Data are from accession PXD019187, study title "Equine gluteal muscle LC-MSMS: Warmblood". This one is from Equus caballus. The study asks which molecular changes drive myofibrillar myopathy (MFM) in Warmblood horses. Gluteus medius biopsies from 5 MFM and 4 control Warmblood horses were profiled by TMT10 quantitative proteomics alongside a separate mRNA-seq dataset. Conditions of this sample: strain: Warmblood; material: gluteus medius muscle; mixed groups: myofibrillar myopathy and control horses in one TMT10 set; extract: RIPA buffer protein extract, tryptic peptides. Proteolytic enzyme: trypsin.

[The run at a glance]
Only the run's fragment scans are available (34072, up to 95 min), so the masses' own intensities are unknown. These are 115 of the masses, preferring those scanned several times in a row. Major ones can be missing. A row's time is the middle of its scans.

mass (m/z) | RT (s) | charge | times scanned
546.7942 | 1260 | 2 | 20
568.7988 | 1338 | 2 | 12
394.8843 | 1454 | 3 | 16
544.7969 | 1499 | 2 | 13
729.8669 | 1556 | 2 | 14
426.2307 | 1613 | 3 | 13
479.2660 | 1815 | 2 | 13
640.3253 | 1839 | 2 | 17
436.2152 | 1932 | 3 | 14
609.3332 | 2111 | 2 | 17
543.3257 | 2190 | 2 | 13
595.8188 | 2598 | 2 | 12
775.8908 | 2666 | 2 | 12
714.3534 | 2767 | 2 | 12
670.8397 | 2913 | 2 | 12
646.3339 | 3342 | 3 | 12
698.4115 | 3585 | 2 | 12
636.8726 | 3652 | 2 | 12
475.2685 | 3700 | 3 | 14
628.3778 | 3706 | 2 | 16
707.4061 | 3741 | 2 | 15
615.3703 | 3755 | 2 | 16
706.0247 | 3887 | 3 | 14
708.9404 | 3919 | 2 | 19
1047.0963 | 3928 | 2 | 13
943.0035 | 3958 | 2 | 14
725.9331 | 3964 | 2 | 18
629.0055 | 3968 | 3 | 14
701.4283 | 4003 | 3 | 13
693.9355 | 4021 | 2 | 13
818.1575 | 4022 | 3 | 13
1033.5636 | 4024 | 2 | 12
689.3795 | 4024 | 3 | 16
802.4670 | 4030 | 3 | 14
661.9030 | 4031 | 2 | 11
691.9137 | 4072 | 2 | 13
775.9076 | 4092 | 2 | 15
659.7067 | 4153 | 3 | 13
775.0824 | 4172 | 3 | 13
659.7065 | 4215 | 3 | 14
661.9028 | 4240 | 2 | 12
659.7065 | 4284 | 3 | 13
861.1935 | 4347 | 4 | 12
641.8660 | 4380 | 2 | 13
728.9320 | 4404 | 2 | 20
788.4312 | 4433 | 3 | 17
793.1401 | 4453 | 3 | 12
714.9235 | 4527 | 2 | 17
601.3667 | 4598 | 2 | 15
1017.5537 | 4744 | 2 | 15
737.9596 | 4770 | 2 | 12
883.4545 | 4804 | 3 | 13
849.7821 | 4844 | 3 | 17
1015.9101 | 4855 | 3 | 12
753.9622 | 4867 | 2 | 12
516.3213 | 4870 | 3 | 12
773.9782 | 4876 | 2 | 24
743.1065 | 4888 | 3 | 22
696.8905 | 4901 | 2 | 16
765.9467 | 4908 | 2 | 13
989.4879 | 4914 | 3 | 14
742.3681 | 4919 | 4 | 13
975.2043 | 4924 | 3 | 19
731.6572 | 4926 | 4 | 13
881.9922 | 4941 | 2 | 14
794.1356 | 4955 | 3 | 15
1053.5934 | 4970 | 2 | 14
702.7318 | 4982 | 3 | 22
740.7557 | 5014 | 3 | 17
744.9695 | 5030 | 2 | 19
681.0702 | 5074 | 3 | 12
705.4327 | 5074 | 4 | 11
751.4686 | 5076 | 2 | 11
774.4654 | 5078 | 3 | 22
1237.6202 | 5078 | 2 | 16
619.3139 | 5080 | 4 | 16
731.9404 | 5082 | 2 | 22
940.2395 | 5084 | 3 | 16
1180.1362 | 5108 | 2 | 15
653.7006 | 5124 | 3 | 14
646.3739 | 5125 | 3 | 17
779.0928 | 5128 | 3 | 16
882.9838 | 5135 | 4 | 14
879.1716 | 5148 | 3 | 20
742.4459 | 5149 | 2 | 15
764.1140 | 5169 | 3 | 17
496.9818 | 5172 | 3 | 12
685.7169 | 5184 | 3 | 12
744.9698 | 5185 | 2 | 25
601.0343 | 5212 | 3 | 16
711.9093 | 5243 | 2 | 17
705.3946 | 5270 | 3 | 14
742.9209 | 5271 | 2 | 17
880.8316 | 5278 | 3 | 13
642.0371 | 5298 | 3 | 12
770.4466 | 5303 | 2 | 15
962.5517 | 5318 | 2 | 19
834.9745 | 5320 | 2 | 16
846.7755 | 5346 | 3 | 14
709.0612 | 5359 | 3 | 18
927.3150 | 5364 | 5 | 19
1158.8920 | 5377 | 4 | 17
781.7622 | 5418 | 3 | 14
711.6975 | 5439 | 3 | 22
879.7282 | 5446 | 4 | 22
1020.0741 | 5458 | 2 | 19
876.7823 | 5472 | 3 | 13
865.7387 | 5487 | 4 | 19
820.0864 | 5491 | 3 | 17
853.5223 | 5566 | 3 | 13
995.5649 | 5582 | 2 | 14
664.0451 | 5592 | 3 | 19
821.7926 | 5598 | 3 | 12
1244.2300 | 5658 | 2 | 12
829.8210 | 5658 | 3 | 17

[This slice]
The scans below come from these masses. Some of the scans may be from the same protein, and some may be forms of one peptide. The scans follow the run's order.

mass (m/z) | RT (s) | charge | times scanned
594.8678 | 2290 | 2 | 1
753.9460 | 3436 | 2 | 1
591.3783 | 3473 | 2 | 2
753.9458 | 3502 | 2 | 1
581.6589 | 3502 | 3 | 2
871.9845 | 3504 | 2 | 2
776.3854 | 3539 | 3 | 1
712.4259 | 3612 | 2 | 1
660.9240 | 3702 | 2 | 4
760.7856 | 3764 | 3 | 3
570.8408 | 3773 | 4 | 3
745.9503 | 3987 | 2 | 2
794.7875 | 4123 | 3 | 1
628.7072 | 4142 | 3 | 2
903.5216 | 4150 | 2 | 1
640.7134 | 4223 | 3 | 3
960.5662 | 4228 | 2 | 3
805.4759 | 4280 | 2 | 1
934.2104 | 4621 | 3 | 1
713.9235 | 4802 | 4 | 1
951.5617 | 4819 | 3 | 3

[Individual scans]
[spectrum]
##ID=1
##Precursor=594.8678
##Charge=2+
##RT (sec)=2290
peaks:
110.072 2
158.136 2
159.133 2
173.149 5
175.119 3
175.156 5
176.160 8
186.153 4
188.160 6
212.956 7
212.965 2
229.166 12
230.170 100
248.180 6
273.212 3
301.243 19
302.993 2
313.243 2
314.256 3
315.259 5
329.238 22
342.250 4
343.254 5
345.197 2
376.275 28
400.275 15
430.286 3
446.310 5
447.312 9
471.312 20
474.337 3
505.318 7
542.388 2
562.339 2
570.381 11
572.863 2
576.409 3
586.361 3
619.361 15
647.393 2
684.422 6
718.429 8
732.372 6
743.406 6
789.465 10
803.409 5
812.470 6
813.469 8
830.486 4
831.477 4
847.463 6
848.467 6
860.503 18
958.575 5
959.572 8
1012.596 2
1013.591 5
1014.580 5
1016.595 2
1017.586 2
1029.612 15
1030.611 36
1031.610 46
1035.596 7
Peak annotations: 376.275 -> y1 +K(+229.16), 505.318 -> y2 +E, 619.361 -> y3 +N, 718.429 -> y4 +V, 789.465 -> y5 +A, 860.503 -> y6 +A, 329.238 -> b1 +(+229.16)-V, 400.275 -> b2 +A, 471.312 -> b3 +A, 570.381 -> b4 +V, 684.422 -> b5 +N, 813.469 -> b6 +E, 301.243 -> a1, 542.388 -> a4, 586.361 -> p-NH3(2+), 230.170 -> tag ion
Peptide candidates:
1) (+229.16)-VAAVNEK(+229.16) (99%)
From: Titin (TTN, A0A9L0SSX3)

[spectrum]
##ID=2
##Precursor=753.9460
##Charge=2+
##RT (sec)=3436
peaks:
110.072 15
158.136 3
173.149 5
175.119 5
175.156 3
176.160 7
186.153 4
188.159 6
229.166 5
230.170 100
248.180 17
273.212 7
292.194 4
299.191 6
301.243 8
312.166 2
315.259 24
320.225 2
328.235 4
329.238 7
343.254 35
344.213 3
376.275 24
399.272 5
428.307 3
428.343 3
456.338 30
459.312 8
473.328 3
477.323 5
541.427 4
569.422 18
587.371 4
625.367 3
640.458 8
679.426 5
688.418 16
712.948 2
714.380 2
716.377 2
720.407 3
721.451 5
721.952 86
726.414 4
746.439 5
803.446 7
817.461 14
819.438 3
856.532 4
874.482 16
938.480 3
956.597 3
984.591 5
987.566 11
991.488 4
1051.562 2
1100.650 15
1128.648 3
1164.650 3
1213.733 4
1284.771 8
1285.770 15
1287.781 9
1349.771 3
Peak annotations: 376.275 -> y1 +K(+229.16), 938.480 -> y6, 1051.562 -> y7 +I, 1164.650 -> y8 +L, 343.254 -> b1 +(+229.16)-I, 456.338 -> b2 +L, 569.422 -> b3 +I, 640.458 -> b4 +A, 856.532 -> b6 +DT, 984.591 -> b7 +Q, 459.312 -> y2-CH4SO, 587.371 -> y3-CH4SO, 688.418 -> y4-CH4SO, 803.446 -> y5-CH4SO, 874.482 -> y6-CH4SO, 987.566 -> y7-CH4SO, 1100.650 -> y8-CH4SO, 315.259 -> a1, 428.343 -> a2, 541.427 -> a3, 956.597 -> a7, 721.952 -> p-CH4SO(2+), 230.170 -> tag ion
Peptide candidates:
1) (+229.16)-ILIADTQM(+15.99)K(+229.16) (99%)
From: Titin (TTN, A0A9L0SSX3)

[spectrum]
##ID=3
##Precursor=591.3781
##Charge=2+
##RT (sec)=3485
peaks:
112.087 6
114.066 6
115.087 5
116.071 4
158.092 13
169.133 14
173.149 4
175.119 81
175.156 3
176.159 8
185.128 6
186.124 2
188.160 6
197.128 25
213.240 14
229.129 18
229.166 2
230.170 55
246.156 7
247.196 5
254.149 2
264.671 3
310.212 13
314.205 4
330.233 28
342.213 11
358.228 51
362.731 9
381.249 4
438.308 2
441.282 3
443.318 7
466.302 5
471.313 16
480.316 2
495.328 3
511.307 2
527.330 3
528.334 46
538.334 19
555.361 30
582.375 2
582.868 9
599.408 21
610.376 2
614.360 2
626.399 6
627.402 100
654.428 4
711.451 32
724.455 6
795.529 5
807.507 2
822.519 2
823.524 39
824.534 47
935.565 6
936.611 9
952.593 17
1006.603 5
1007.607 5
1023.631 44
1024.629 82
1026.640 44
Peak annotations: 175.119 -> y1 +R, 246.156 -> y2 +A, 555.361 -> y5 +PVI, 654.428 -> y6 +V, 711.451 -> y7 +G, 824.534 -> y8 +L, 358.228 -> b1 +(+229.16)-Q, 471.313 -> b2 +L, 528.334 -> b3 +G, 627.402 -> b4 +V, 724.455 -> b5 +P, 823.524 -> b6 +V, 936.611 -> b7 +I, 158.092 -> y1-NH3, 229.129 -> y2-NH3, 342.213 -> y3-NH3, 441.282 -> y4-NH3, 538.334 -> y5-NH3, 807.507 -> y8-NH3, 511.307 -> b3-NH3, 610.376 -> b4-NH3, 330.233 -> a1, 443.318 -> a2, 599.408 -> a4, 795.529 -> a6, 582.375 -> p-H2O(2+), 582.868 -> p-NH3(2+), 169.133 -> internal-VP-CO, 185.128 -> internal-IA, 197.128 -> internal-VP, 254.149 -> internal-GVP, 310.212 -> internal-PVI, 381.249 -> internal-PVIA, 112.087 -> imm(R-NH3), 230.170 -> tag ion
Peptide candidates:
1) (+229.16)-QLGVPVIAR (99%)
From: Titin (TTN, A0A9L0SSX3)

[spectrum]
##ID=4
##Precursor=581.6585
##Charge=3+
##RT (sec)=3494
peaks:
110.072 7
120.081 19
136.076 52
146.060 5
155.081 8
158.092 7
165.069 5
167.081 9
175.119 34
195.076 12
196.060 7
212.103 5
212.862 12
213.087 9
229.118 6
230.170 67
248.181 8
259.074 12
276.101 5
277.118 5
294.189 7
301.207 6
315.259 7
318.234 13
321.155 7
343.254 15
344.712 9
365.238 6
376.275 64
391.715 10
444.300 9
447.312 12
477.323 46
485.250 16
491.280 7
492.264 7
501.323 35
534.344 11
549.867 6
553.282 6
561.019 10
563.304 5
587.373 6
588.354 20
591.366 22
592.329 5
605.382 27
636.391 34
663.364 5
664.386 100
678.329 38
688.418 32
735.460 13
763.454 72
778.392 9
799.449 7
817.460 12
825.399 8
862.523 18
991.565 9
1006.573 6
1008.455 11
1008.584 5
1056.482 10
Peak annotations: 376.275 -> y1 +K(+229.16), 477.323 -> y2 +T, 605.382 -> y3 +Q, 343.254 -> b1 +(+229.16)-I, 444.300 -> b2 +T, 501.323 -> b3 +G, 664.386 -> b4 +Y, 763.454 -> b5 +V, 862.523 -> b6 +V, 991.565 -> b7 +E, 587.373 -> y3-H2O, 588.354 -> y3-NH3, 294.189 -> y3-H2O(2+), 688.418 -> y4-CH4SO, 817.460 -> y5-CH4SO, 315.259 -> a1, 636.391 -> a4, 735.460 -> a5, 229.118 -> internal-VE, 276.101 -> internal-M(+15.99)Q, 136.076 -> imm(Y), 230.170 -> tag ion
Peptide candidates:
1) (+229.16)-ITGYVVEM(+15.99)QTK(+229.16) (99%)
From: Titin (TTN, A0A9L0SSX3)

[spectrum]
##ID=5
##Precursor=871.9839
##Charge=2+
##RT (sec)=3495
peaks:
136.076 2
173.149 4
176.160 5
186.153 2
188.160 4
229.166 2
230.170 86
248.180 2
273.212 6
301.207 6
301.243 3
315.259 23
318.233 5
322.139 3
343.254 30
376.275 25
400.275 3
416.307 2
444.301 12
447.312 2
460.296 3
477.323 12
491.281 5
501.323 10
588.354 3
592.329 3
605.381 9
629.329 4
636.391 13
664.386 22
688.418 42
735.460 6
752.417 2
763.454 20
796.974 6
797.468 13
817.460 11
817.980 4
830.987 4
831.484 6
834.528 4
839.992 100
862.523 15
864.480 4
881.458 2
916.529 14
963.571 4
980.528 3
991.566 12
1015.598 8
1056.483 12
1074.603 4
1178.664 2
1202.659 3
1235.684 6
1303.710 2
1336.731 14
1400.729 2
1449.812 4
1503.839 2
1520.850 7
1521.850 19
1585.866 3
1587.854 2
Same neutral mass as scan 4, in a different charge state and at about the same time. Shared peaks include scan 4's b3, b4, b5, b6, b7, y1, y2 and y3.
Peak annotations: 376.275 -> y1 +K(+229.16), 477.323 -> y2 +T, 605.381 -> y3 +Q, 752.417 -> y4 +M(+15.99), 881.458 -> y5 +E, 980.528 -> y6 +V, 1400.729 -> y10, 343.254 -> b1 +(+229.16)-I, 444.301 -> b2 +T, 501.323 -> b3 +G, 664.386 -> b4 +Y, 763.454 -> b5 +V, 862.523 -> b6 +V, 991.566 -> b7 +E, 460.296 -> y2-NH3, 588.354 -> y3-NH3, 688.418 -> y4-CH4SO, 817.460 -> y5-CH4SO, 916.529 -> y6-CH4SO, 1015.598 -> y7-CH4SO, 1178.664 -> y8-CH4SO, 1235.684 -> y9-CH4SO, 1336.731 -> y10-CH4SO, 1074.603 -> b8-CH4SO, 1202.659 -> b9-CH4SO, 1303.710 -> b10-CH4SO, 315.259 -> a1, 416.307 -> a2, 636.391 -> a4, 735.460 -> a5, 834.528 -> a6, 963.571 -> a7, 839.992 -> p-CH4SO(2+), 322.139 -> internal-TGY, 136.076 -> imm(Y), 230.170 -> tag ion
Peptide candidates:
1) (+229.16)-ITGYVVEM(+15.99)QTK(+229.16) (99%)
From: Titin (TTN, A0A9L0SSX3)

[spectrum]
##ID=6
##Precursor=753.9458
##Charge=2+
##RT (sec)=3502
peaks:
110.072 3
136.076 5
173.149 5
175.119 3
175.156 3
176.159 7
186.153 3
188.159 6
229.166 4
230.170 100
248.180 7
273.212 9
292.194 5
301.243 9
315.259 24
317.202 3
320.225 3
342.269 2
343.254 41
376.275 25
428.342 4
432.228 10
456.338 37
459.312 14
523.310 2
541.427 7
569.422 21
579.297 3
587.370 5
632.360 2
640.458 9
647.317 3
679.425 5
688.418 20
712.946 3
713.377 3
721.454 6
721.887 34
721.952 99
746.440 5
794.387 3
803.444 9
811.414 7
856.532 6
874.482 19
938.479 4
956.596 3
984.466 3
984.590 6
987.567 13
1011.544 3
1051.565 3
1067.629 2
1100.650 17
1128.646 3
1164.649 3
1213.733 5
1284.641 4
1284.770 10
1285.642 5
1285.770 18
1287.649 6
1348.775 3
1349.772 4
Same precursor as scan 2. The peaks in common include that scan's b3, b4, b6, b7, y1, y6, y7 and y8.
Peak annotations: 376.275 -> y1 +K(+229.16), 523.310 -> y2 +M(+15.99), 938.479 -> y6, 1051.565 -> y7 +I, 1164.649 -> y8 +L, 343.254 -> b1 +(+229.16)-I, 456.338 -> b2 +L, 569.422 -> b3 +I, 640.458 -> b4 +A, 856.532 -> b6 +DT, 984.590 -> b7 +Q, 459.312 -> y2-CH4SO, 587.370 -> y3-CH4SO, 688.418 -> y4-CH4SO, 803.444 -> y5-CH4SO, 874.482 -> y6-CH4SO, 987.567 -> y7-CH4SO, 1100.650 -> y8-CH4SO, 1067.629 -> b8-CH4SO, 315.259 -> a1, 428.342 -> a2, 541.427 -> a3, 956.596 -> a7, 721.952 -> p-CH4SO(2+), 230.170 -> tag ion
Peptide candidates:
1) (+229.16)-ILIADTQM(+15.99)K(+229.16) (99%)
From: Titin (TTN, A0A9L0SSX3)

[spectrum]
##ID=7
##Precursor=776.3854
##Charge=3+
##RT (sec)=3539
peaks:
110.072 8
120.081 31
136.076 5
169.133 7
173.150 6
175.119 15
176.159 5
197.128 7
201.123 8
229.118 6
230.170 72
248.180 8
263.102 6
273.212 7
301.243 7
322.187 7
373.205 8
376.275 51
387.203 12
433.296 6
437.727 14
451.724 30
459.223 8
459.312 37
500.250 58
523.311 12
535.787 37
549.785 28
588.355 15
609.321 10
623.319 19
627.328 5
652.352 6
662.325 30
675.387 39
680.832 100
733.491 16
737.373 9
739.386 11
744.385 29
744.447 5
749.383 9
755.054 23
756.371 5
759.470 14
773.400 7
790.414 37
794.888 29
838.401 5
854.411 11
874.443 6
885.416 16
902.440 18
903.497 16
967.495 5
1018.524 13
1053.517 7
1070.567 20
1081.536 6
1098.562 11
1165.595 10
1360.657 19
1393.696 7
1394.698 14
Peak annotations: 376.275 -> y1 +K(+229.16), 523.311 -> y2 +M(+15.99), 652.352 -> y3 +E, 739.386 -> y4 +S, 854.411 -> y5 +D, 967.495 -> y6 +L, 773.400 -> b4, 387.203 -> b4(2+), 902.440 -> b5 +E, 451.724 -> b5(2+), 500.250 -> b6(2+) +P, 1098.562 -> b7 +V, 549.785 -> b7(2+), 623.319 -> b8(2+) +F, 1360.657 -> b9 +D, 680.832 -> b9(2+), 737.373 -> b10(2+) +L, 794.888 -> b11(2+) +D, 838.401 -> b12(2+) +S, 459.312 -> y2-CH4SO, 588.355 -> y3-CH4SO, 675.387 -> y4-CH4SO, 790.414 -> y5-CH4SO, 903.497 -> y6-CH4SO, 1018.524 -> y7-CH4SO, 1165.595 -> y8-CH4SO, 627.328 -> b3-NH3, 756.371 -> b4-NH3, 885.416 -> b5-NH3, 1081.536 -> b7-NH3, 874.443 -> a5, 1070.567 -> a7, 755.054 -> p-CH4SO(3+), 169.133 -> internal-PV-CO, 197.128 -> internal-PV, 201.123 -> internal-DL-CO, 229.118 -> internal-DL, 263.102 -> internal-FD, 459.223 -> internal-PVFD, 120.081 -> imm(F), 230.170 -> tag ion
Peptide candidates:
1) (+229.16)-EREEEPVFDLDSEM(+15.99)K(+229.16) (98%)
From: Titin (TTN, A0A9L0SSX3)

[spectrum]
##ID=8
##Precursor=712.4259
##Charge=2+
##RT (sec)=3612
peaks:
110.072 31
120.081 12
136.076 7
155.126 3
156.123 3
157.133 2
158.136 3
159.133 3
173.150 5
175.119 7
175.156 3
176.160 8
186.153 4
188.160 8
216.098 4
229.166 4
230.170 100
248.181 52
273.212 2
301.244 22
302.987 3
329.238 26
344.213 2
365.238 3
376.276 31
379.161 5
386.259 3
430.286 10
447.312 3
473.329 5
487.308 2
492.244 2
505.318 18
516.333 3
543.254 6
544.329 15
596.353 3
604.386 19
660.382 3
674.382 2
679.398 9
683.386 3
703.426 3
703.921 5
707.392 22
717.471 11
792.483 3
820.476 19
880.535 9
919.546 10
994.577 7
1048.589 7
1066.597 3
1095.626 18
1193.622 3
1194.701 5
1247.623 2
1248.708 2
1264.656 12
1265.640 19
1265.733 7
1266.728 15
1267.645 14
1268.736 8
Peak annotations: 376.276 -> y1 +K(+229.16), 505.318 -> y2 +E, 604.386 -> y3 +V, 717.471 -> y4 +I, 880.535 -> y5 +Y, 994.577 -> y6 +N, 1095.626 -> y7 +T, 329.238 -> b1 +(+229.16)-V, 430.286 -> b2 +T, 544.329 -> b3 +N, 707.392 -> b4 +Y, 820.476 -> b5 +I, 919.546 -> b6 +V, 1048.589 -> b7 +E, 487.308 -> y2-H2O, 301.244 -> a1, 516.333 -> a3, 679.398 -> a4, 792.483 -> a5, 703.426 -> p-H2O(2+), 703.921 -> p-NH3(2+), 379.161 -> internal-TNY, 492.244 -> internal-TNYI, 136.076 -> imm(Y), 230.170 -> tag ion
Peptide candidates:
1) (+229.16)-VTNYIVEK(+229.16) (99%)
From: Titin (TTN, A0A9L0SSX3)

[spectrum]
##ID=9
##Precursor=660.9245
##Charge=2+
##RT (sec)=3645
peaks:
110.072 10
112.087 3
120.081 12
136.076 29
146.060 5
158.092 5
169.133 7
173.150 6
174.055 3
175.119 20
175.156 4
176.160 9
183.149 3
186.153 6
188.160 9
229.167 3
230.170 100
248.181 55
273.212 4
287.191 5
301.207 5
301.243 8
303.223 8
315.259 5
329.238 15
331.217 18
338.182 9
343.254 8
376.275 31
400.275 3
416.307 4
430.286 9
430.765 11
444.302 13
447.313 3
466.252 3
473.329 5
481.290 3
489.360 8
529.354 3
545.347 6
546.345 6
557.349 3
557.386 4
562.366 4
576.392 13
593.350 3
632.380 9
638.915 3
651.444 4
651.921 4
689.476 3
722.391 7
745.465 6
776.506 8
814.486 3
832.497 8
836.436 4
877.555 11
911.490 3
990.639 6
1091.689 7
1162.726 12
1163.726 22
Peak annotations: 376.275 -> y1 +K(+229.16), 489.360 -> y2 +I, 576.392 -> y3 +S, 689.476 -> y4 +L, 776.506 -> y5 +S, 877.555 -> y6 +T, 990.639 -> y7 +I, 331.217 -> b1 +(+229.16)-T, 444.302 -> b2 +I, 545.347 -> b3 +T, 632.380 -> b4 +S, 745.465 -> b5 +L, 832.497 -> b6 +S, 430.765 -> y6-NH3(2+), 814.486 -> b6-H2O, 303.223 -> a1, 416.307 -> a2, 651.921 -> p-H2O(2+), 230.170 -> tag ion
Peptide candidates:
1) (+229.16)-TITSLSIK(+229.16) (99%)
From: Titin (TTN, A0A9L0SSX3)
Another precursor seems to contribute: (+229.16)-VTYENAYGQFIGPHR (3+), giving 175.119 -> y1, 430.286 -> b2, 466.252 -> y4, 593.350 -> b3, 722.391 -> b4, 836.436 -> b5, 911.490 -> y8

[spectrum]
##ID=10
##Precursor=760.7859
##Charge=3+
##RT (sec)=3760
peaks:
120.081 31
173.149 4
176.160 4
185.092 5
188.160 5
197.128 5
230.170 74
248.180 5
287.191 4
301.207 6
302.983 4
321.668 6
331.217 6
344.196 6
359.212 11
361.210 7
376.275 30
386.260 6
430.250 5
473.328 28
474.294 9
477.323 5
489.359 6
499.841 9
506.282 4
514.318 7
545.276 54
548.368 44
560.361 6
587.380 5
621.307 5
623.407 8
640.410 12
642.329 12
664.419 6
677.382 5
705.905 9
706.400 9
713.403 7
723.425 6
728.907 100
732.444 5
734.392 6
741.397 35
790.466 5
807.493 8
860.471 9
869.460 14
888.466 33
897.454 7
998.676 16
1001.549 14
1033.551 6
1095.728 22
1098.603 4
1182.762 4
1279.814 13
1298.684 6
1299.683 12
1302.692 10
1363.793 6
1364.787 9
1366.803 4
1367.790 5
Peak annotations: 376.275 -> y1 +K(+229.16), 473.328 -> y2 +P, 998.676 -> y5 +PAK(+229.16), 499.841 -> y5(2+), 1095.728 -> y6 +P, 548.368 -> y6(2+), 1182.762 -> y7 +S, 1279.814 -> y8 +P, 640.410 -> y8(2+), 301.207 -> b1 +(+229.16)-A, 430.250 -> b2 +E, 545.276 -> b3 +D, 642.329 -> b4 +P, 741.397 -> b5 +V, 888.466 -> b6 +F, 1001.549 -> b7 +L, 1098.603 -> b8 +P, 713.403 -> a5, 860.471 -> a6, 185.092 -> internal-PS, 197.128 -> internal-PV, 344.196 -> internal-PVF, 623.407 -> internal-PPAK(+229.16), 807.493 -> internal-PSPPAK(+229.16), 120.081 -> imm(F), 230.170 -> tag ion
Peptide candidates:
1) (+229.16)-AEDPVFLPSPPAK(+229.16)PK(+229.16) (99%)
From: Titin (TTN, A0A9L0SSX3)
Another precursor seems to contribute: (+229.16)-GVQYLNEIK(+229.16) (2+), giving 386.260 -> b2, 489.359 -> y2, 514.318 -> b3, 677.382 -> b4, 732.444 -> y4, 790.466 -> b5, 1033.551 -> b7

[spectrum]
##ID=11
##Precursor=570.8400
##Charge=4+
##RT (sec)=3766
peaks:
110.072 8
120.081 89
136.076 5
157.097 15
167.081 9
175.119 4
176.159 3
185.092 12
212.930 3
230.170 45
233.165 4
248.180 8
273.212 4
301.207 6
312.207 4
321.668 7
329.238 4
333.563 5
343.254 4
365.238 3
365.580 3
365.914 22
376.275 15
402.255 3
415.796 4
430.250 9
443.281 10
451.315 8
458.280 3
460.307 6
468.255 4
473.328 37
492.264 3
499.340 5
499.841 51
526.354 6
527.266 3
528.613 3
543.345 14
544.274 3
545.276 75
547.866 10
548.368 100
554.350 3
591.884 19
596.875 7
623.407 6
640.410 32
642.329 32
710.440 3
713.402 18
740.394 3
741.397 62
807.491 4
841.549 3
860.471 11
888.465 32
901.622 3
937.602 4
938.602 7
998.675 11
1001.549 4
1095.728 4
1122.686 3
Same neutral mass as scan 10, in a different charge state and at about the same time. Recurring here: scan 10's b7, y1, y2, y5, y5(2+), y6, y6(2+) and y8(2+).
Peak annotations: 376.275 -> y1 +K(+229.16), 473.328 -> y2 +P, 415.796 -> y3(2+) +K(+229.16), 901.622 -> y4 +A, 451.315 -> y4(2+), 998.675 -> y5 +P, 499.841 -> y5(2+), 333.563 -> y5(3+), 1095.728 -> y6 +P, 548.368 -> y6(2+), 365.914 -> y6(3+), 591.884 -> y7(2+) +S, 640.410 -> y8(2+) +P, 301.207 -> b1 +(+229.16)-A, 430.250 -> b2 +E, 545.276 -> b3 +D, 642.329 -> b4 +P, 741.397 -> b5 +V, 888.465 -> b6 +F, 1001.549 -> b7 +L, 527.266 -> b3-H2O, 273.212 -> a1, 402.255 -> a2, 713.402 -> a5, 860.471 -> a6, 157.097 -> internal-PS-CO, 167.081 -> internal-PS-H2O, 185.092 -> internal-PS, 526.354 -> internal-PAK(+229.16), 623.407 -> internal-PPAK(+229.16), 807.491 -> internal-PSPPAK(+229.16), 120.081 -> imm(F), 230.170 -> tag ion
Peptide candidates:
1) (+229.16)-AEDPVFLPSPPAK(+229.16)PK(+229.16) (99%)
From: Titin (TTN, A0A9L0SSX3)

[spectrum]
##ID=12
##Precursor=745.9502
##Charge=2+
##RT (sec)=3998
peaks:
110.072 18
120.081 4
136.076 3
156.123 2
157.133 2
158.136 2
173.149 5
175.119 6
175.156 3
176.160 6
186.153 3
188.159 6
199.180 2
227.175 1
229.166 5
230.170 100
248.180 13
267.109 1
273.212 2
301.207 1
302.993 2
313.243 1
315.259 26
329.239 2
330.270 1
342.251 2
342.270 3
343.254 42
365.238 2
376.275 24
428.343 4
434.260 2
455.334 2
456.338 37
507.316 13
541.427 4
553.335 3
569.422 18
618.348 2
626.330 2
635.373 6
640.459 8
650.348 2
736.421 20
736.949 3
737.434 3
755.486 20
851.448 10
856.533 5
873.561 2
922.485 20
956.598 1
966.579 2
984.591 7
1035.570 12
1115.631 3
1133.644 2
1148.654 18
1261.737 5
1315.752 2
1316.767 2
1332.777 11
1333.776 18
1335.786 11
Against scan 6, this peptide measures about 15.99 Da lighter. The peaks in common include that scan's b1, b2, b3, b4, b6, b7 and y1. Moved by the same mass: that scan's y2 to 507.316, y6 to 922.485, y7 to 1035.570, y8 to 1148.654.
Peak annotations: 376.275 -> y1 +K(+229.16), 507.316 -> y2 +M, 635.373 -> y3 +Q, 736.421 -> y4 +T, 851.448 -> y5 +D, 922.485 -> y6 +A, 1035.570 -> y7 +I, 1148.654 -> y8 +L, 343.254 -> b1 +(+229.16)-I, 456.338 -> b2 +L, 569.422 -> b3 +I, 640.459 -> b4 +A, 755.486 -> b5 +D, 856.533 -> b6 +T, 984.591 -> b7 +Q, 1115.631 -> b8 +M, 618.348 -> y3-NH3, 966.579 -> b7-H2O, 315.259 -> a1, 428.343 -> a2, 541.427 -> a3, 956.598 -> a7, 736.949 -> p-H2O(2+), 737.434 -> p-NH3(2+), 199.180 -> internal-LI-CO, 227.175 -> internal-LI, 230.170 -> tag ion
Peptide candidates:
1) (+229.16)-ILIADTQMK(+229.16) (99%)
From: Titin (TTN, A0A9L0SSX3)

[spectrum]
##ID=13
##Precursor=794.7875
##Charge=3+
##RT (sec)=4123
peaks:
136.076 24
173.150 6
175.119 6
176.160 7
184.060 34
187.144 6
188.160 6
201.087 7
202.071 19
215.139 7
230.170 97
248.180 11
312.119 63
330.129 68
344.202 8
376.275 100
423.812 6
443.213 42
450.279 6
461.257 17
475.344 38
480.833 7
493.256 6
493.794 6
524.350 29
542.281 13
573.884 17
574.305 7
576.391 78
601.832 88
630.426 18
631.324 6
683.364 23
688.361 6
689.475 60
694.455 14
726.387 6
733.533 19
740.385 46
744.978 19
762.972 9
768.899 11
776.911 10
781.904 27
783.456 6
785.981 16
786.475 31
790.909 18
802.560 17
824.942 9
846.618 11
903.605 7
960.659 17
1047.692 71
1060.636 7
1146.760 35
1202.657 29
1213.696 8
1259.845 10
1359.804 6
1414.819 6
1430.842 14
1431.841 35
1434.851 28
Peak annotations: 376.275 -> y1 +K(+229.16), 475.344 -> y2 +V, 576.391 -> y3 +T, 689.475 -> y4 +L, 802.560 -> y5 +L, 903.605 -> y6 +T, 344.202 -> b4(2+), 450.279 -> b6(2+) +IV, 493.794 -> b7(2+) +S, 1202.657 -> b9 +TD, 601.832 -> b9(2+), 683.364 -> b10(2+) +Y, 740.385 -> b11(2+) +N, 790.909 -> b12(2+) +T, 783.456 -> b5-NH3, 781.904 -> b12-H2O(2+), 136.076 -> imm(Y), 230.170 -> tag ion
Peptide candidates:
1) (+229.16)-ARTEIVSTDYNTLLTVK(+229.16) (99%)
From: Titin (TTN, A0A9L0SSX3)

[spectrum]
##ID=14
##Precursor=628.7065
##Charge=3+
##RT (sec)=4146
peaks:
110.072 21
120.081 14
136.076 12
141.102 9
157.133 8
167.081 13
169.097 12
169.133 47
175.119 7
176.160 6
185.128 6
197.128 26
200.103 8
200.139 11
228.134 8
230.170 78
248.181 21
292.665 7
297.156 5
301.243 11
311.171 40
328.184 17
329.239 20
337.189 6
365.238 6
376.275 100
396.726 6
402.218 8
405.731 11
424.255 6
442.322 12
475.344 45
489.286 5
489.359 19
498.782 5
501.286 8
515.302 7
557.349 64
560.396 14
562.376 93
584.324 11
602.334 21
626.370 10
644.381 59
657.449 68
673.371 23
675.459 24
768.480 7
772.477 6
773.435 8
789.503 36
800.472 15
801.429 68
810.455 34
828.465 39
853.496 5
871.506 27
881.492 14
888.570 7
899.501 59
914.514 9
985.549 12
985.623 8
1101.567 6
Peak annotations: 376.275 -> y1 +K(+229.16), 475.344 -> y2 +V, 562.376 -> y3 +S, 675.459 -> y4 +L, 789.503 -> y5 +N, 888.570 -> y6 +V, 985.623 -> y7 +P, 329.239 -> b1 +(+229.16)-V, 442.322 -> b2 +L, 557.349 -> b3 +D, 644.381 -> b4 +S, 828.465 -> b6 +PS, 899.501 -> b7 +A, 657.449 -> y4-H2O, 772.477 -> y5-NH3, 626.370 -> b4-H2O, 810.455 -> b6-H2O, 881.492 -> b7-H2O, 301.243 -> a1, 800.472 -> a6, 871.506 -> a7, 141.102 -> internal-AP-CO, 169.097 -> internal-AP, 169.133 -> internal-PV-CO, 197.128 -> internal-PV, 200.139 -> internal-NL-CO, 228.134 -> internal-NL, 311.171 -> internal-PVN, 424.255 -> internal-PVNL, 230.170 -> tag ion
Peptide candidates:
1) (+229.16)-VLDSPSAPVNLSVK(+229.16) (99%)
From: Titin (TTN, A0A9L0SSX3)
Another precursor seems to contribute: (+229.16)-GDVTAQIALQPALK(+229.16) (3+), giving 402.218 -> b2, 489.359 -> y2, 501.286 -> b3, 560.396 -> y3, 602.334 -> b4, 673.371 -> b5, 801.429 -> b6, 914.514 -> b7, 985.549 -> b8

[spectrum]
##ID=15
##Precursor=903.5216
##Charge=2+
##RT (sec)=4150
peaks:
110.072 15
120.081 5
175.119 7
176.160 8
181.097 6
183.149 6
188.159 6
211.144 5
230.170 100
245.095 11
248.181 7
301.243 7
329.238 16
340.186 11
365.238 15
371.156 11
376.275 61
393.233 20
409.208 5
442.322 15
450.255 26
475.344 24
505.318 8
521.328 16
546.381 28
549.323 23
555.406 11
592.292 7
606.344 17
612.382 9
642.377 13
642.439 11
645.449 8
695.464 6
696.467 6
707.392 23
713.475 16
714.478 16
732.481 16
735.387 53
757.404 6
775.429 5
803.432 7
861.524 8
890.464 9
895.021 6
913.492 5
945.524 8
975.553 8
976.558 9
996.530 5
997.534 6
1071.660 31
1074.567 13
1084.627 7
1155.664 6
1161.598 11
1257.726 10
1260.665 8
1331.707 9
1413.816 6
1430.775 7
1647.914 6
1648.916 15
Peak annotations: 376.275 -> y1 +K(+229.16), 475.344 -> y2 +V, 546.381 -> y3 +A, 645.449 -> y4 +V, 732.481 -> y5 +S, 861.524 -> y6 +E, 1071.660 -> y8 +PL, 1257.726 -> y10 +GE, 1413.816 -> y12 +GV, 393.233 -> b1 +(+229.16)-Y, 450.255 -> b2 +G, 549.323 -> b3 +V, 606.344 -> b4 +G, 735.387 -> b5 +E, 945.524 -> b7 +PL, 1074.567 -> b8 +E, 1161.598 -> b9 +S, 1260.665 -> b10 +V, 1331.707 -> b11 +A, 1430.775 -> b12 +V, 365.238 -> a1, 521.328 -> a3, 707.392 -> a5, 183.149 -> internal-PL-CO, 211.144 -> internal-PL, 340.186 -> internal-EPL, 230.170 -> tag ion
Peptide candidates:
1) (+229.16)-YGVGEPLESVAVK(+229.16) (99%)
From: Titin (TTN, A0A9L0SSX3)

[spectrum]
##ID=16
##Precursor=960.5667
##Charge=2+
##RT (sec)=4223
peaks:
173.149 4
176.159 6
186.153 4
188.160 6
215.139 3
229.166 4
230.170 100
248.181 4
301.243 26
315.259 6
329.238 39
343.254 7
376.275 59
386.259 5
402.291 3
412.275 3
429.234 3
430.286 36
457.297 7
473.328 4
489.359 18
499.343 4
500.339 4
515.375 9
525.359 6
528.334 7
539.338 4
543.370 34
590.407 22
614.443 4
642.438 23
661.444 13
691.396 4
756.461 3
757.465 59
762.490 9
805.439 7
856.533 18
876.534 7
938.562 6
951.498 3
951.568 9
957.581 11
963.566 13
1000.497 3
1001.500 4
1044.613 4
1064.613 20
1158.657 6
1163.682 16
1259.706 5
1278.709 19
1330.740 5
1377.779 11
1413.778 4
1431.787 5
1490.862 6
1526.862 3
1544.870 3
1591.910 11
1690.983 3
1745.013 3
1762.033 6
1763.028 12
Peak annotations: 376.275 -> y1 +K(+229.16), 489.359 -> y2 +I, 590.407 -> y3 +T, 661.444 -> y4 +A, 762.490 -> y5 +T, 876.534 -> y6 +N, 963.566 -> y7 +S, 1064.613 -> y8 +T, 1163.682 -> y9 +V, 1278.709 -> y10 +D, 1377.779 -> y11 +V, 1490.862 -> y12 +L, 1591.910 -> y13 +T, 329.238 -> b1 +(+229.16)-V, 430.286 -> b2 +T, 543.370 -> b3 +L, 642.438 -> b4 +V, 757.465 -> b5 +D, 856.533 -> b6 +V, 957.581 -> b7 +T, 1044.613 -> b8 +S, 1158.657 -> b9 +N, 1259.706 -> b10 +T, 1330.740 -> b11 +A, 1431.787 -> b12 +T, 1544.870 -> b13 +I, 412.275 -> b2-H2O, 525.359 -> b3-H2O, 1413.778 -> b12-H2O, 1526.862 -> b13-H2O, 301.243 -> a1, 402.291 -> a2, 515.375 -> a3, 614.443 -> a4, 951.568 -> p-H2O(2+), 215.139 -> internal-TL, 429.234 -> internal-TLVD, 230.170 -> tag ion
Peptide candidates:
1) (+229.16)-VTLVDVTSNTATIK(+229.16) (99%)
From: Titin (TTN, A0A9L0SSX3)

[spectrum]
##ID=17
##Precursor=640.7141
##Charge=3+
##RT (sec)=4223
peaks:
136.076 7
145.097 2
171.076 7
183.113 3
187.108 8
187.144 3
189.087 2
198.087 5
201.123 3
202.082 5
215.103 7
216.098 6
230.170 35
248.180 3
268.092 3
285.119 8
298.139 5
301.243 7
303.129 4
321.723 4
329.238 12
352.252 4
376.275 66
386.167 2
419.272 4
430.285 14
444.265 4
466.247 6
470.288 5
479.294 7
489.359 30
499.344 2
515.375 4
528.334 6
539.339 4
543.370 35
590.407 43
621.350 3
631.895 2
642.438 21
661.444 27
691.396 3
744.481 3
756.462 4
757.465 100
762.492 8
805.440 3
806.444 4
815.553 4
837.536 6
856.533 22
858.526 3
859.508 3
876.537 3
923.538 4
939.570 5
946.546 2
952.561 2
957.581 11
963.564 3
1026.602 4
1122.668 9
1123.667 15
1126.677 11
Same neutral mass as scan 16, in a different charge state and at about the same time. Shared peaks include that scan's b7, y1, y2, y3, y4, y5, y6 and y7.
Peak annotations: 376.275 -> y1 +K(+229.16), 489.359 -> y2 +I, 590.407 -> y3 +T, 661.444 -> y4 +A, 762.492 -> y5 +T, 876.537 -> y6 +N, 963.564 -> y7 +S, 329.238 -> b1 +(+229.16)-V, 430.285 -> b2 +T, 543.370 -> b3 +L, 642.438 -> b4 +V, 757.465 -> b5 +D, 856.533 -> b6 +V, 957.581 -> b7 +T, 744.481 -> y5-H2O, 858.526 -> y6-H2O, 859.508 -> y6-NH3, 946.546 -> y7-NH3, 939.570 -> b7-H2O, 1026.602 -> b8-H2O, 301.243 -> a1, 515.375 -> a3, 171.076 -> internal-TS-H2O, 183.113 -> internal-VT-H2O, 187.108 -> internal-VD-CO, 189.087 -> internal-TS, 198.087 -> internal-NT-H2O, 201.123 -> internal-VT, 202.082 -> internal-SN, 215.103 -> internal-VD, 216.098 -> internal-NT, 285.119 -> internal-TSN-H2O, 303.129 -> internal-TSN, 230.170 -> tag ion
Peptide candidates:
1) (+229.16)-VTLVDVTSNTATIK(+229.16) (99%)
From: Titin (TTN, A0A9L0SSX3)

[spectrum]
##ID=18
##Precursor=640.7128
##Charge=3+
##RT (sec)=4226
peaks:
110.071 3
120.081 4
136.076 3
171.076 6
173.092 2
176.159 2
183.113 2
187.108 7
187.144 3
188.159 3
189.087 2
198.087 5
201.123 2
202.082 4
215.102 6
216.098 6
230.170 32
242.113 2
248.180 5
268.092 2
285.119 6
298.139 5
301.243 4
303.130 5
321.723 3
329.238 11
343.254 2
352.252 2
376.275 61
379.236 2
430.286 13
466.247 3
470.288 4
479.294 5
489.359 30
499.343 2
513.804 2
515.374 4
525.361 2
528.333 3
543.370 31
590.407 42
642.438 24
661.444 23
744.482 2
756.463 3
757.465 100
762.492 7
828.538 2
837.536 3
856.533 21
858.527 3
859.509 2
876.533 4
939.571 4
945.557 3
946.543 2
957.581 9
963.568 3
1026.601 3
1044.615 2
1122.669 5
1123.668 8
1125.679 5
The same neutral mass as scan 16, in a different charge state and at about the same time. Recurring here: scan 16's b8, y1, y2, y3, y4, y5, y6 and y7.
Peak annotations: 376.275 -> y1 +K(+229.16), 489.359 -> y2 +I, 590.407 -> y3 +T, 661.444 -> y4 +A, 762.492 -> y5 +T, 876.533 -> y6 +N, 963.568 -> y7 +S, 329.238 -> b1 +(+229.16)-V, 430.286 -> b2 +T, 543.370 -> b3 +L, 642.438 -> b4 +V, 757.465 -> b5 +D, 856.533 -> b6 +V, 957.581 -> b7 +T, 1044.615 -> b8 +S, 744.482 -> y5-H2O, 858.527 -> y6-H2O, 859.509 -> y6-NH3, 945.557 -> y7-H2O, 946.543 -> y7-NH3, 525.361 -> b3-H2O, 939.571 -> b7-H2O, 1026.601 -> b8-H2O, 301.243 -> a1, 515.374 -> a3, 828.538 -> a6, 171.076 -> internal-TS-H2O, 173.092 -> internal-TA, 183.113 -> internal-VT-H2O, 187.108 -> internal-VD-CO, 189.087 -> internal-TS, 198.087 -> internal-NT-H2O, 201.123 -> internal-VT, 202.082 -> internal-SN, 215.102 -> internal-VD, 216.098 -> internal-NT, 285.119 -> internal-TSN-H2O, 303.130 -> internal-TSN, 230.170 -> tag ion
Peptide candidates:
1) (+229.16)-VTLVDVTSNTATIK(+229.16) (99%)
From: Titin (TTN, A0A9L0SSX3)

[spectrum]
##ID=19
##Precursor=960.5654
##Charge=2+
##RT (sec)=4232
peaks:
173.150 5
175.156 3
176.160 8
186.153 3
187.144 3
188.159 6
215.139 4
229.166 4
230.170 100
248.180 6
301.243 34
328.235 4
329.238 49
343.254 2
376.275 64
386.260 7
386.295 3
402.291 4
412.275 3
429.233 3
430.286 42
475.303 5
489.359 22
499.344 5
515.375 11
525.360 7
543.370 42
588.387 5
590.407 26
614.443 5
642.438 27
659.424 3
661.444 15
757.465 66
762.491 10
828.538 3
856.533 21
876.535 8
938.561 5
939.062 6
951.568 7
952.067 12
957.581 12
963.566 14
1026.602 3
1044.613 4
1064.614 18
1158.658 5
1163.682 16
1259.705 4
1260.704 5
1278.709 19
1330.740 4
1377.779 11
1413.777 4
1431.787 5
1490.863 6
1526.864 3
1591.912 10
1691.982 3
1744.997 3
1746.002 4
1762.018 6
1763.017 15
Same neutral mass as scan 18, at another charge and at about the same time. The peaks in common include that scan's b8, y1, y2, y3, y4, y5, y6 and y7.
Peak annotations: 376.275 -> y1 +K(+229.16), 489.359 -> y2 +I, 590.407 -> y3 +T, 661.444 -> y4 +A, 762.491 -> y5 +T, 876.535 -> y6 +N, 963.566 -> y7 +S, 1064.614 -> y8 +T, 1163.682 -> y9 +V, 1278.709 -> y10 +D, 1377.779 -> y11 +V, 1490.863 -> y12 +L, 1591.912 -> y13 +T, 329.238 -> b1 +(+229.16)-V, 430.286 -> b2 +T, 543.370 -> b3 +L, 642.438 -> b4 +V, 757.465 -> b5 +D, 856.533 -> b6 +V, 957.581 -> b7 +T, 1044.613 -> b8 +S, 1158.658 -> b9 +N, 1259.705 -> b10 +T, 1330.740 -> b11 +A, 1431.787 -> b12 +T, 1260.704 -> y10-H2O, 412.275 -> b2-H2O, 525.360 -> b3-H2O, 1026.602 -> b8-H2O, 1413.777 -> b12-H2O, 1526.864 -> b13-H2O, 301.243 -> a1, 402.291 -> a2, 515.375 -> a3, 614.443 -> a4, 828.538 -> a6, 951.568 -> p-H2O(2+), 952.067 -> p-NH3(2+), 187.144 -> internal-TL-CO, 215.139 -> internal-TL, 429.233 -> internal-TLVD, 230.170 -> tag ion
Peptide candidates:
1) (+229.16)-VTLVDVTSNTATIK(+229.16) (99%)
From: Titin (TTN, A0A9L0SSX3)

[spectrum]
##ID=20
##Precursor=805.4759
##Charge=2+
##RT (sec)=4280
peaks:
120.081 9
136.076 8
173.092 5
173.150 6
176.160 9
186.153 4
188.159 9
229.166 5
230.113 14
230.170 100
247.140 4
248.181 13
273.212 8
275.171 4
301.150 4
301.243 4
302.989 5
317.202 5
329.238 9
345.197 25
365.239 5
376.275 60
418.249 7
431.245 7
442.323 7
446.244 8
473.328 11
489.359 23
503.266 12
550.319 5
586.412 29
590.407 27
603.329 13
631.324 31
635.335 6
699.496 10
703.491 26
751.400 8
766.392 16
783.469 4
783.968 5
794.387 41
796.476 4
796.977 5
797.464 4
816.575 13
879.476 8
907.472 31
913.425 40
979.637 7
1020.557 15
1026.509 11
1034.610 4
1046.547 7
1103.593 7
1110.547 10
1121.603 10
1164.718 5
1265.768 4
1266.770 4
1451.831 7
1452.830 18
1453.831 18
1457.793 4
Peak annotations: 376.275 -> y1 +K(+229.16), 489.359 -> y2 +L, 590.407 -> y3 +T, 703.491 -> y4 +L, 816.575 -> y5 +I, 979.637 -> y6 +Y, 1164.718 -> y8 +GQ, 1265.768 -> y9 +T, 345.197 -> b1 +(+229.16)-D, 446.244 -> b2 +T, 503.266 -> b3 +G, 631.324 -> b4 +Q, 794.387 -> b5 +Y, 907.472 -> b6 +I, 1020.557 -> b7 +L, 1121.603 -> b8 +T, 1103.593 -> b8-H2O, 317.202 -> a1, 418.249 -> a2, 603.329 -> a4, 766.392 -> a5, 879.476 -> a6, 796.476 -> p-H2O(2+), 136.076 -> imm(Y), 230.170 -> tag ion, 796.977 -> p-H2O(2+) iso1, 1266.770 -> y9 iso1
Peptide candidates:
1) (+229.16)-DTGQYILTLK(+229.16) (99%)
From: Titin (TTN, A0A9L0SSX3)

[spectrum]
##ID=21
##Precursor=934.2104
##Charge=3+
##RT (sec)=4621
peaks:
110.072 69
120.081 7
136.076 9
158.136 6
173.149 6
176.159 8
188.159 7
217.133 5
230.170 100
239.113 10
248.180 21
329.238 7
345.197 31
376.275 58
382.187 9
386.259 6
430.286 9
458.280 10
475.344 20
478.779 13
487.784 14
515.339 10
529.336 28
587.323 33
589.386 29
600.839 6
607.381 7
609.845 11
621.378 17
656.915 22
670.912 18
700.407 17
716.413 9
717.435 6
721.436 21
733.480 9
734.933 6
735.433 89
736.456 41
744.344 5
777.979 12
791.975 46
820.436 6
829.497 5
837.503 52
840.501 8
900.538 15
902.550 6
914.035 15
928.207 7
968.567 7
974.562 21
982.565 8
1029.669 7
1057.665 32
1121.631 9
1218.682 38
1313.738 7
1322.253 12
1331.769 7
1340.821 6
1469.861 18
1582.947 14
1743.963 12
Peak annotations: 376.275 -> y1 +K(+229.16), 475.344 -> y2 +V, 589.386 -> y3 +N, 736.456 -> y4 +F, 837.503 -> y5 +T, 974.562 -> y6 +H, 487.784 -> y6(2+), 1121.631 -> y7 +F, 1218.682 -> y8 +P, 609.845 -> y8(2+), 1331.769 -> y9 +L, 1743.963 -> y13, 345.197 -> b1 +(+229.16)-D, 458.280 -> b2 +I, 587.323 -> b3 +E, 700.407 -> b4 +I, 1057.665 -> b5 +K(+229.16), 529.336 -> b5(2+), 621.378 -> b7(2+) +PS, 1340.821 -> b8 +V, 670.912 -> b8(2+), 1469.861 -> b9 +E, 735.433 -> b9(2+), 1582.947 -> b10 +L, 791.975 -> b10(2+), 840.501 -> b11(2+) +P, 914.035 -> b12(2+) +F, 982.565 -> b13(2+) +H, 478.779 -> y6-H2O(2+), 600.839 -> y8-H2O(2+), 430.286 -> a2, 1029.669 -> a5, 928.207 -> p-H2O(3+), 239.113 -> internal-HT, 382.187 -> internal-PFH, 744.344 -> internal-PFHTFN, 110.072 -> imm(H), 120.081 -> imm(F), 230.170 -> tag ion
Peptide candidates:
1) (+229.16)-DIEIK(+229.16)PSVELPFHTFNVK(+229.16) (99%)
From: Titin (TTN, A0A9L0SSX3)

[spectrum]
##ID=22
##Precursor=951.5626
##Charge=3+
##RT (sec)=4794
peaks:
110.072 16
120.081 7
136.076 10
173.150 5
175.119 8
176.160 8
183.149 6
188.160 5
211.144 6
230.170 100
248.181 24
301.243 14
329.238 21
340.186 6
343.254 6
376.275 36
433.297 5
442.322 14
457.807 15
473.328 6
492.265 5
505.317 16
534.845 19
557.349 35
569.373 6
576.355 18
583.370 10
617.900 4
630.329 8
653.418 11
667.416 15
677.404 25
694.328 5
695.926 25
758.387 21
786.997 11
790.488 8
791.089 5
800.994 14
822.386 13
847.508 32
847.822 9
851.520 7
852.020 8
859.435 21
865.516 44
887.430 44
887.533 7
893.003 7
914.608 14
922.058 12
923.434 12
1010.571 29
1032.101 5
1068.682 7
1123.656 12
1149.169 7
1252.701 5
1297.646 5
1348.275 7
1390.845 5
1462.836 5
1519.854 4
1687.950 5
Peak annotations: 376.275 -> y1 +K(+229.16), 505.317 -> y2 +E, 576.355 -> y3 +A, 677.404 -> y4 +T, 790.488 -> y5 +L, 847.508 -> y6 +G, 1010.571 -> y7 +Y, 1123.656 -> y8 +I, 1252.701 -> y9 +E, 1462.836 -> y11 +PL, 1519.854 -> y12 +G, 1687.950 -> y14 +PA, 893.003 -> y15(2+) +P, 329.238 -> b1 +(+229.16)-V, 442.322 -> b2 +L, 557.349 -> b3 +D, 914.608 -> b4 +K(+229.16), 457.807 -> b4(2+), 1068.682 -> b6 +PG, 534.845 -> b6(2+), 583.370 -> b7(2+) +P, 667.416 -> b9(2+) +PA, 1390.845 -> b10 +G, 695.926 -> b10(2+), 800.994 -> b12(2+) +PL, 865.516 -> b13(2+) +E, 922.058 -> b14(2+) +I, 1032.101 -> b16(2+) +YG, 301.243 -> a1, 183.149 -> internal-PL-CO, 211.144 -> internal-PL, 340.186 -> internal-PLE, 136.076 -> imm(Y), 230.170 -> tag ion
Peptide candidates:
1) (+229.16)-VLDK(+229.16)PGPPAGPLEIYGLTAEK(+229.16) (99%)
From: Titin (TTN, A0A9L0SSX3)

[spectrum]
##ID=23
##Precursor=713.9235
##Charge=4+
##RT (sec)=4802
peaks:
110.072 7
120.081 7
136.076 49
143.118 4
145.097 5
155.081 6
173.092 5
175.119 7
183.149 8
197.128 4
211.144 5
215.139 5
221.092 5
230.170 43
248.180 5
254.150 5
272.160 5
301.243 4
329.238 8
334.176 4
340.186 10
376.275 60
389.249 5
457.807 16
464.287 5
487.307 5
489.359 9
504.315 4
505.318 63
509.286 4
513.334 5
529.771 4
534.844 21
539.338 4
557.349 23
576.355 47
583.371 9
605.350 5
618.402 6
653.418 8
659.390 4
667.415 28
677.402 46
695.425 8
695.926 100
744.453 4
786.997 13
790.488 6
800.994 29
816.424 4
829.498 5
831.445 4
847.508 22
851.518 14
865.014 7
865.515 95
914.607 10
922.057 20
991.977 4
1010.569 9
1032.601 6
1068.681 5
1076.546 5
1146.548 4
The same neutral mass as scan 22, at another charge and at about the same time. The peaks in common include that scan's b14(2+), y1, y2, y3, y4, y5, y6 and y7.
Peak annotations: 376.275 -> y1 +K(+229.16), 505.318 -> y2 +E, 576.355 -> y3 +A, 677.402 -> y4 +T, 790.488 -> y5 +L, 847.508 -> y6 +G, 1010.569 -> y7 +Y, 329.238 -> b1 +(+229.16)-V, 557.349 -> b3 +LD, 914.607 -> b4 +K(+229.16), 457.807 -> b4(2+), 1068.681 -> b6 +PG, 534.844 -> b6(2+), 583.371 -> b7(2+) +P, 667.415 -> b9(2+) +PA, 695.926 -> b10(2+) +G, 744.453 -> b11(2+) +P, 800.994 -> b12(2+) +L, 865.515 -> b13(2+) +E, 922.057 -> b14(2+) +I, 487.307 -> y2-H2O, 659.390 -> y4-H2O, 829.498 -> y6-H2O, 539.338 -> b3-H2O, 301.243 -> a1, 145.097 -> internal-TA-CO, 155.081 -> internal-PG, 173.092 -> internal-TA, 183.149 -> internal-PL-CO, 197.128 -> internal-LT-H2O, 211.144 -> internal-PL, 215.139 -> internal-LT, 221.092 -> internal-YG, 254.150 -> internal-GLT-H2O, 272.160 -> internal-GLT, 334.176 -> internal-IYG, 340.186 -> internal-PLE, 136.076 -> imm(Y), 230.170 -> tag ion
Peptide candidates:
1) (+229.16)-VLDK(+229.16)PGPPAGPLEIYGLTAEK(+229.16) (99%)
From: Titin (TTN, A0A9L0SSX3)

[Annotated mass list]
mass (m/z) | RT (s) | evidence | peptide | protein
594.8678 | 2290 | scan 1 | (+229.16)-VAAVNEK(+229.16) | TTN
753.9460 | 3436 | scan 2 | (+229.16)-ILIADTQM(+15.99)K(+229.16) | TTN
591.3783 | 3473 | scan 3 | (+229.16)-QLGVPVIAR | TTN
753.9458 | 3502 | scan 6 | (+229.16)-ILIADTQM(+15.99)K(+229.16) | TTN
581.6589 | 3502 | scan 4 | (+229.16)-ITGYVVEM(+15.99)QTK(+229.16) | TTN
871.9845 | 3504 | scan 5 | (+229.16)-ITGYVVEM(+15.99)QTK(+229.16) | TTN
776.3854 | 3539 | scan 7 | (+229.16)-EREEEPVFDLDSEM(+15.99)K(+229.16) | TTN
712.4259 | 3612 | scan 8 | (+229.16)-VTNYIVEK(+229.16) | TTN
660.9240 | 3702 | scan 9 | (+229.16)-TITSLSIK(+229.16) | TTN
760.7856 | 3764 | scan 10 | (+229.16)-AEDPVFLPSPPAK(+229.16)PK(+229.16) | TTN
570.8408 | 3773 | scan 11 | (+229.16)-AEDPVFLPSPPAK(+229.16)PK(+229.16) | TTN
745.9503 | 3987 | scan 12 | (+229.16)-ILIADTQMK(+229.16) | TTN
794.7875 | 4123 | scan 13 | (+229.16)-ARTEIVSTDYNTLLTVK(+229.16) | TTN
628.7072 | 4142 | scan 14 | (+229.16)-VLDSPSAPVNLSVK(+229.16) | TTN
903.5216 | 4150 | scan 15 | (+229.16)-YGVGEPLESVAVK(+229.16) | TTN
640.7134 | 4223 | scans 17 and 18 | (+229.16)-VTLVDVTSNTATIK(+229.16) | TTN
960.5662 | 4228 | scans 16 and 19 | (+229.16)-VTLVDVTSNTATIK(+229.16) | TTN
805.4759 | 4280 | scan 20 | (+229.16)-DTGQYILTLK(+229.16) | TTN
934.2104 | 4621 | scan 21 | (+229.16)-DIEIK(+229.16)PSVELPFHTFNVK(+229.16) | TTN
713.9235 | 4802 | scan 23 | (+229.16)-VLDK(+229.16)PGPPAGPLEIYGLTAEK(+229.16) | TTN
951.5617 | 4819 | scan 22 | (+229.16)-VLDK(+229.16)PGPPAGPLEIYGLTAEK(+229.16) | TTN

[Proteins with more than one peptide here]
- Scans 1, 2, 3, 4, 5, 6, 7, 8, 9, 10, 11, 12, 13, 14, 15, 16, 17, 18, 19, 20, 21, 22 and 23: 15 peptides of Titin (TTN, A0A9L0SSX3). These scans cover residues 25127-25140, 25162-25169, 25234-25247, 25259-25269, 25300-25306, 25313-25339, 25380-25387, 25571-25579, 25766-25782, 25788-25797, 25811-25831, 25895-25907, 26009-26023 and 26111-26125 of its 33401 residues.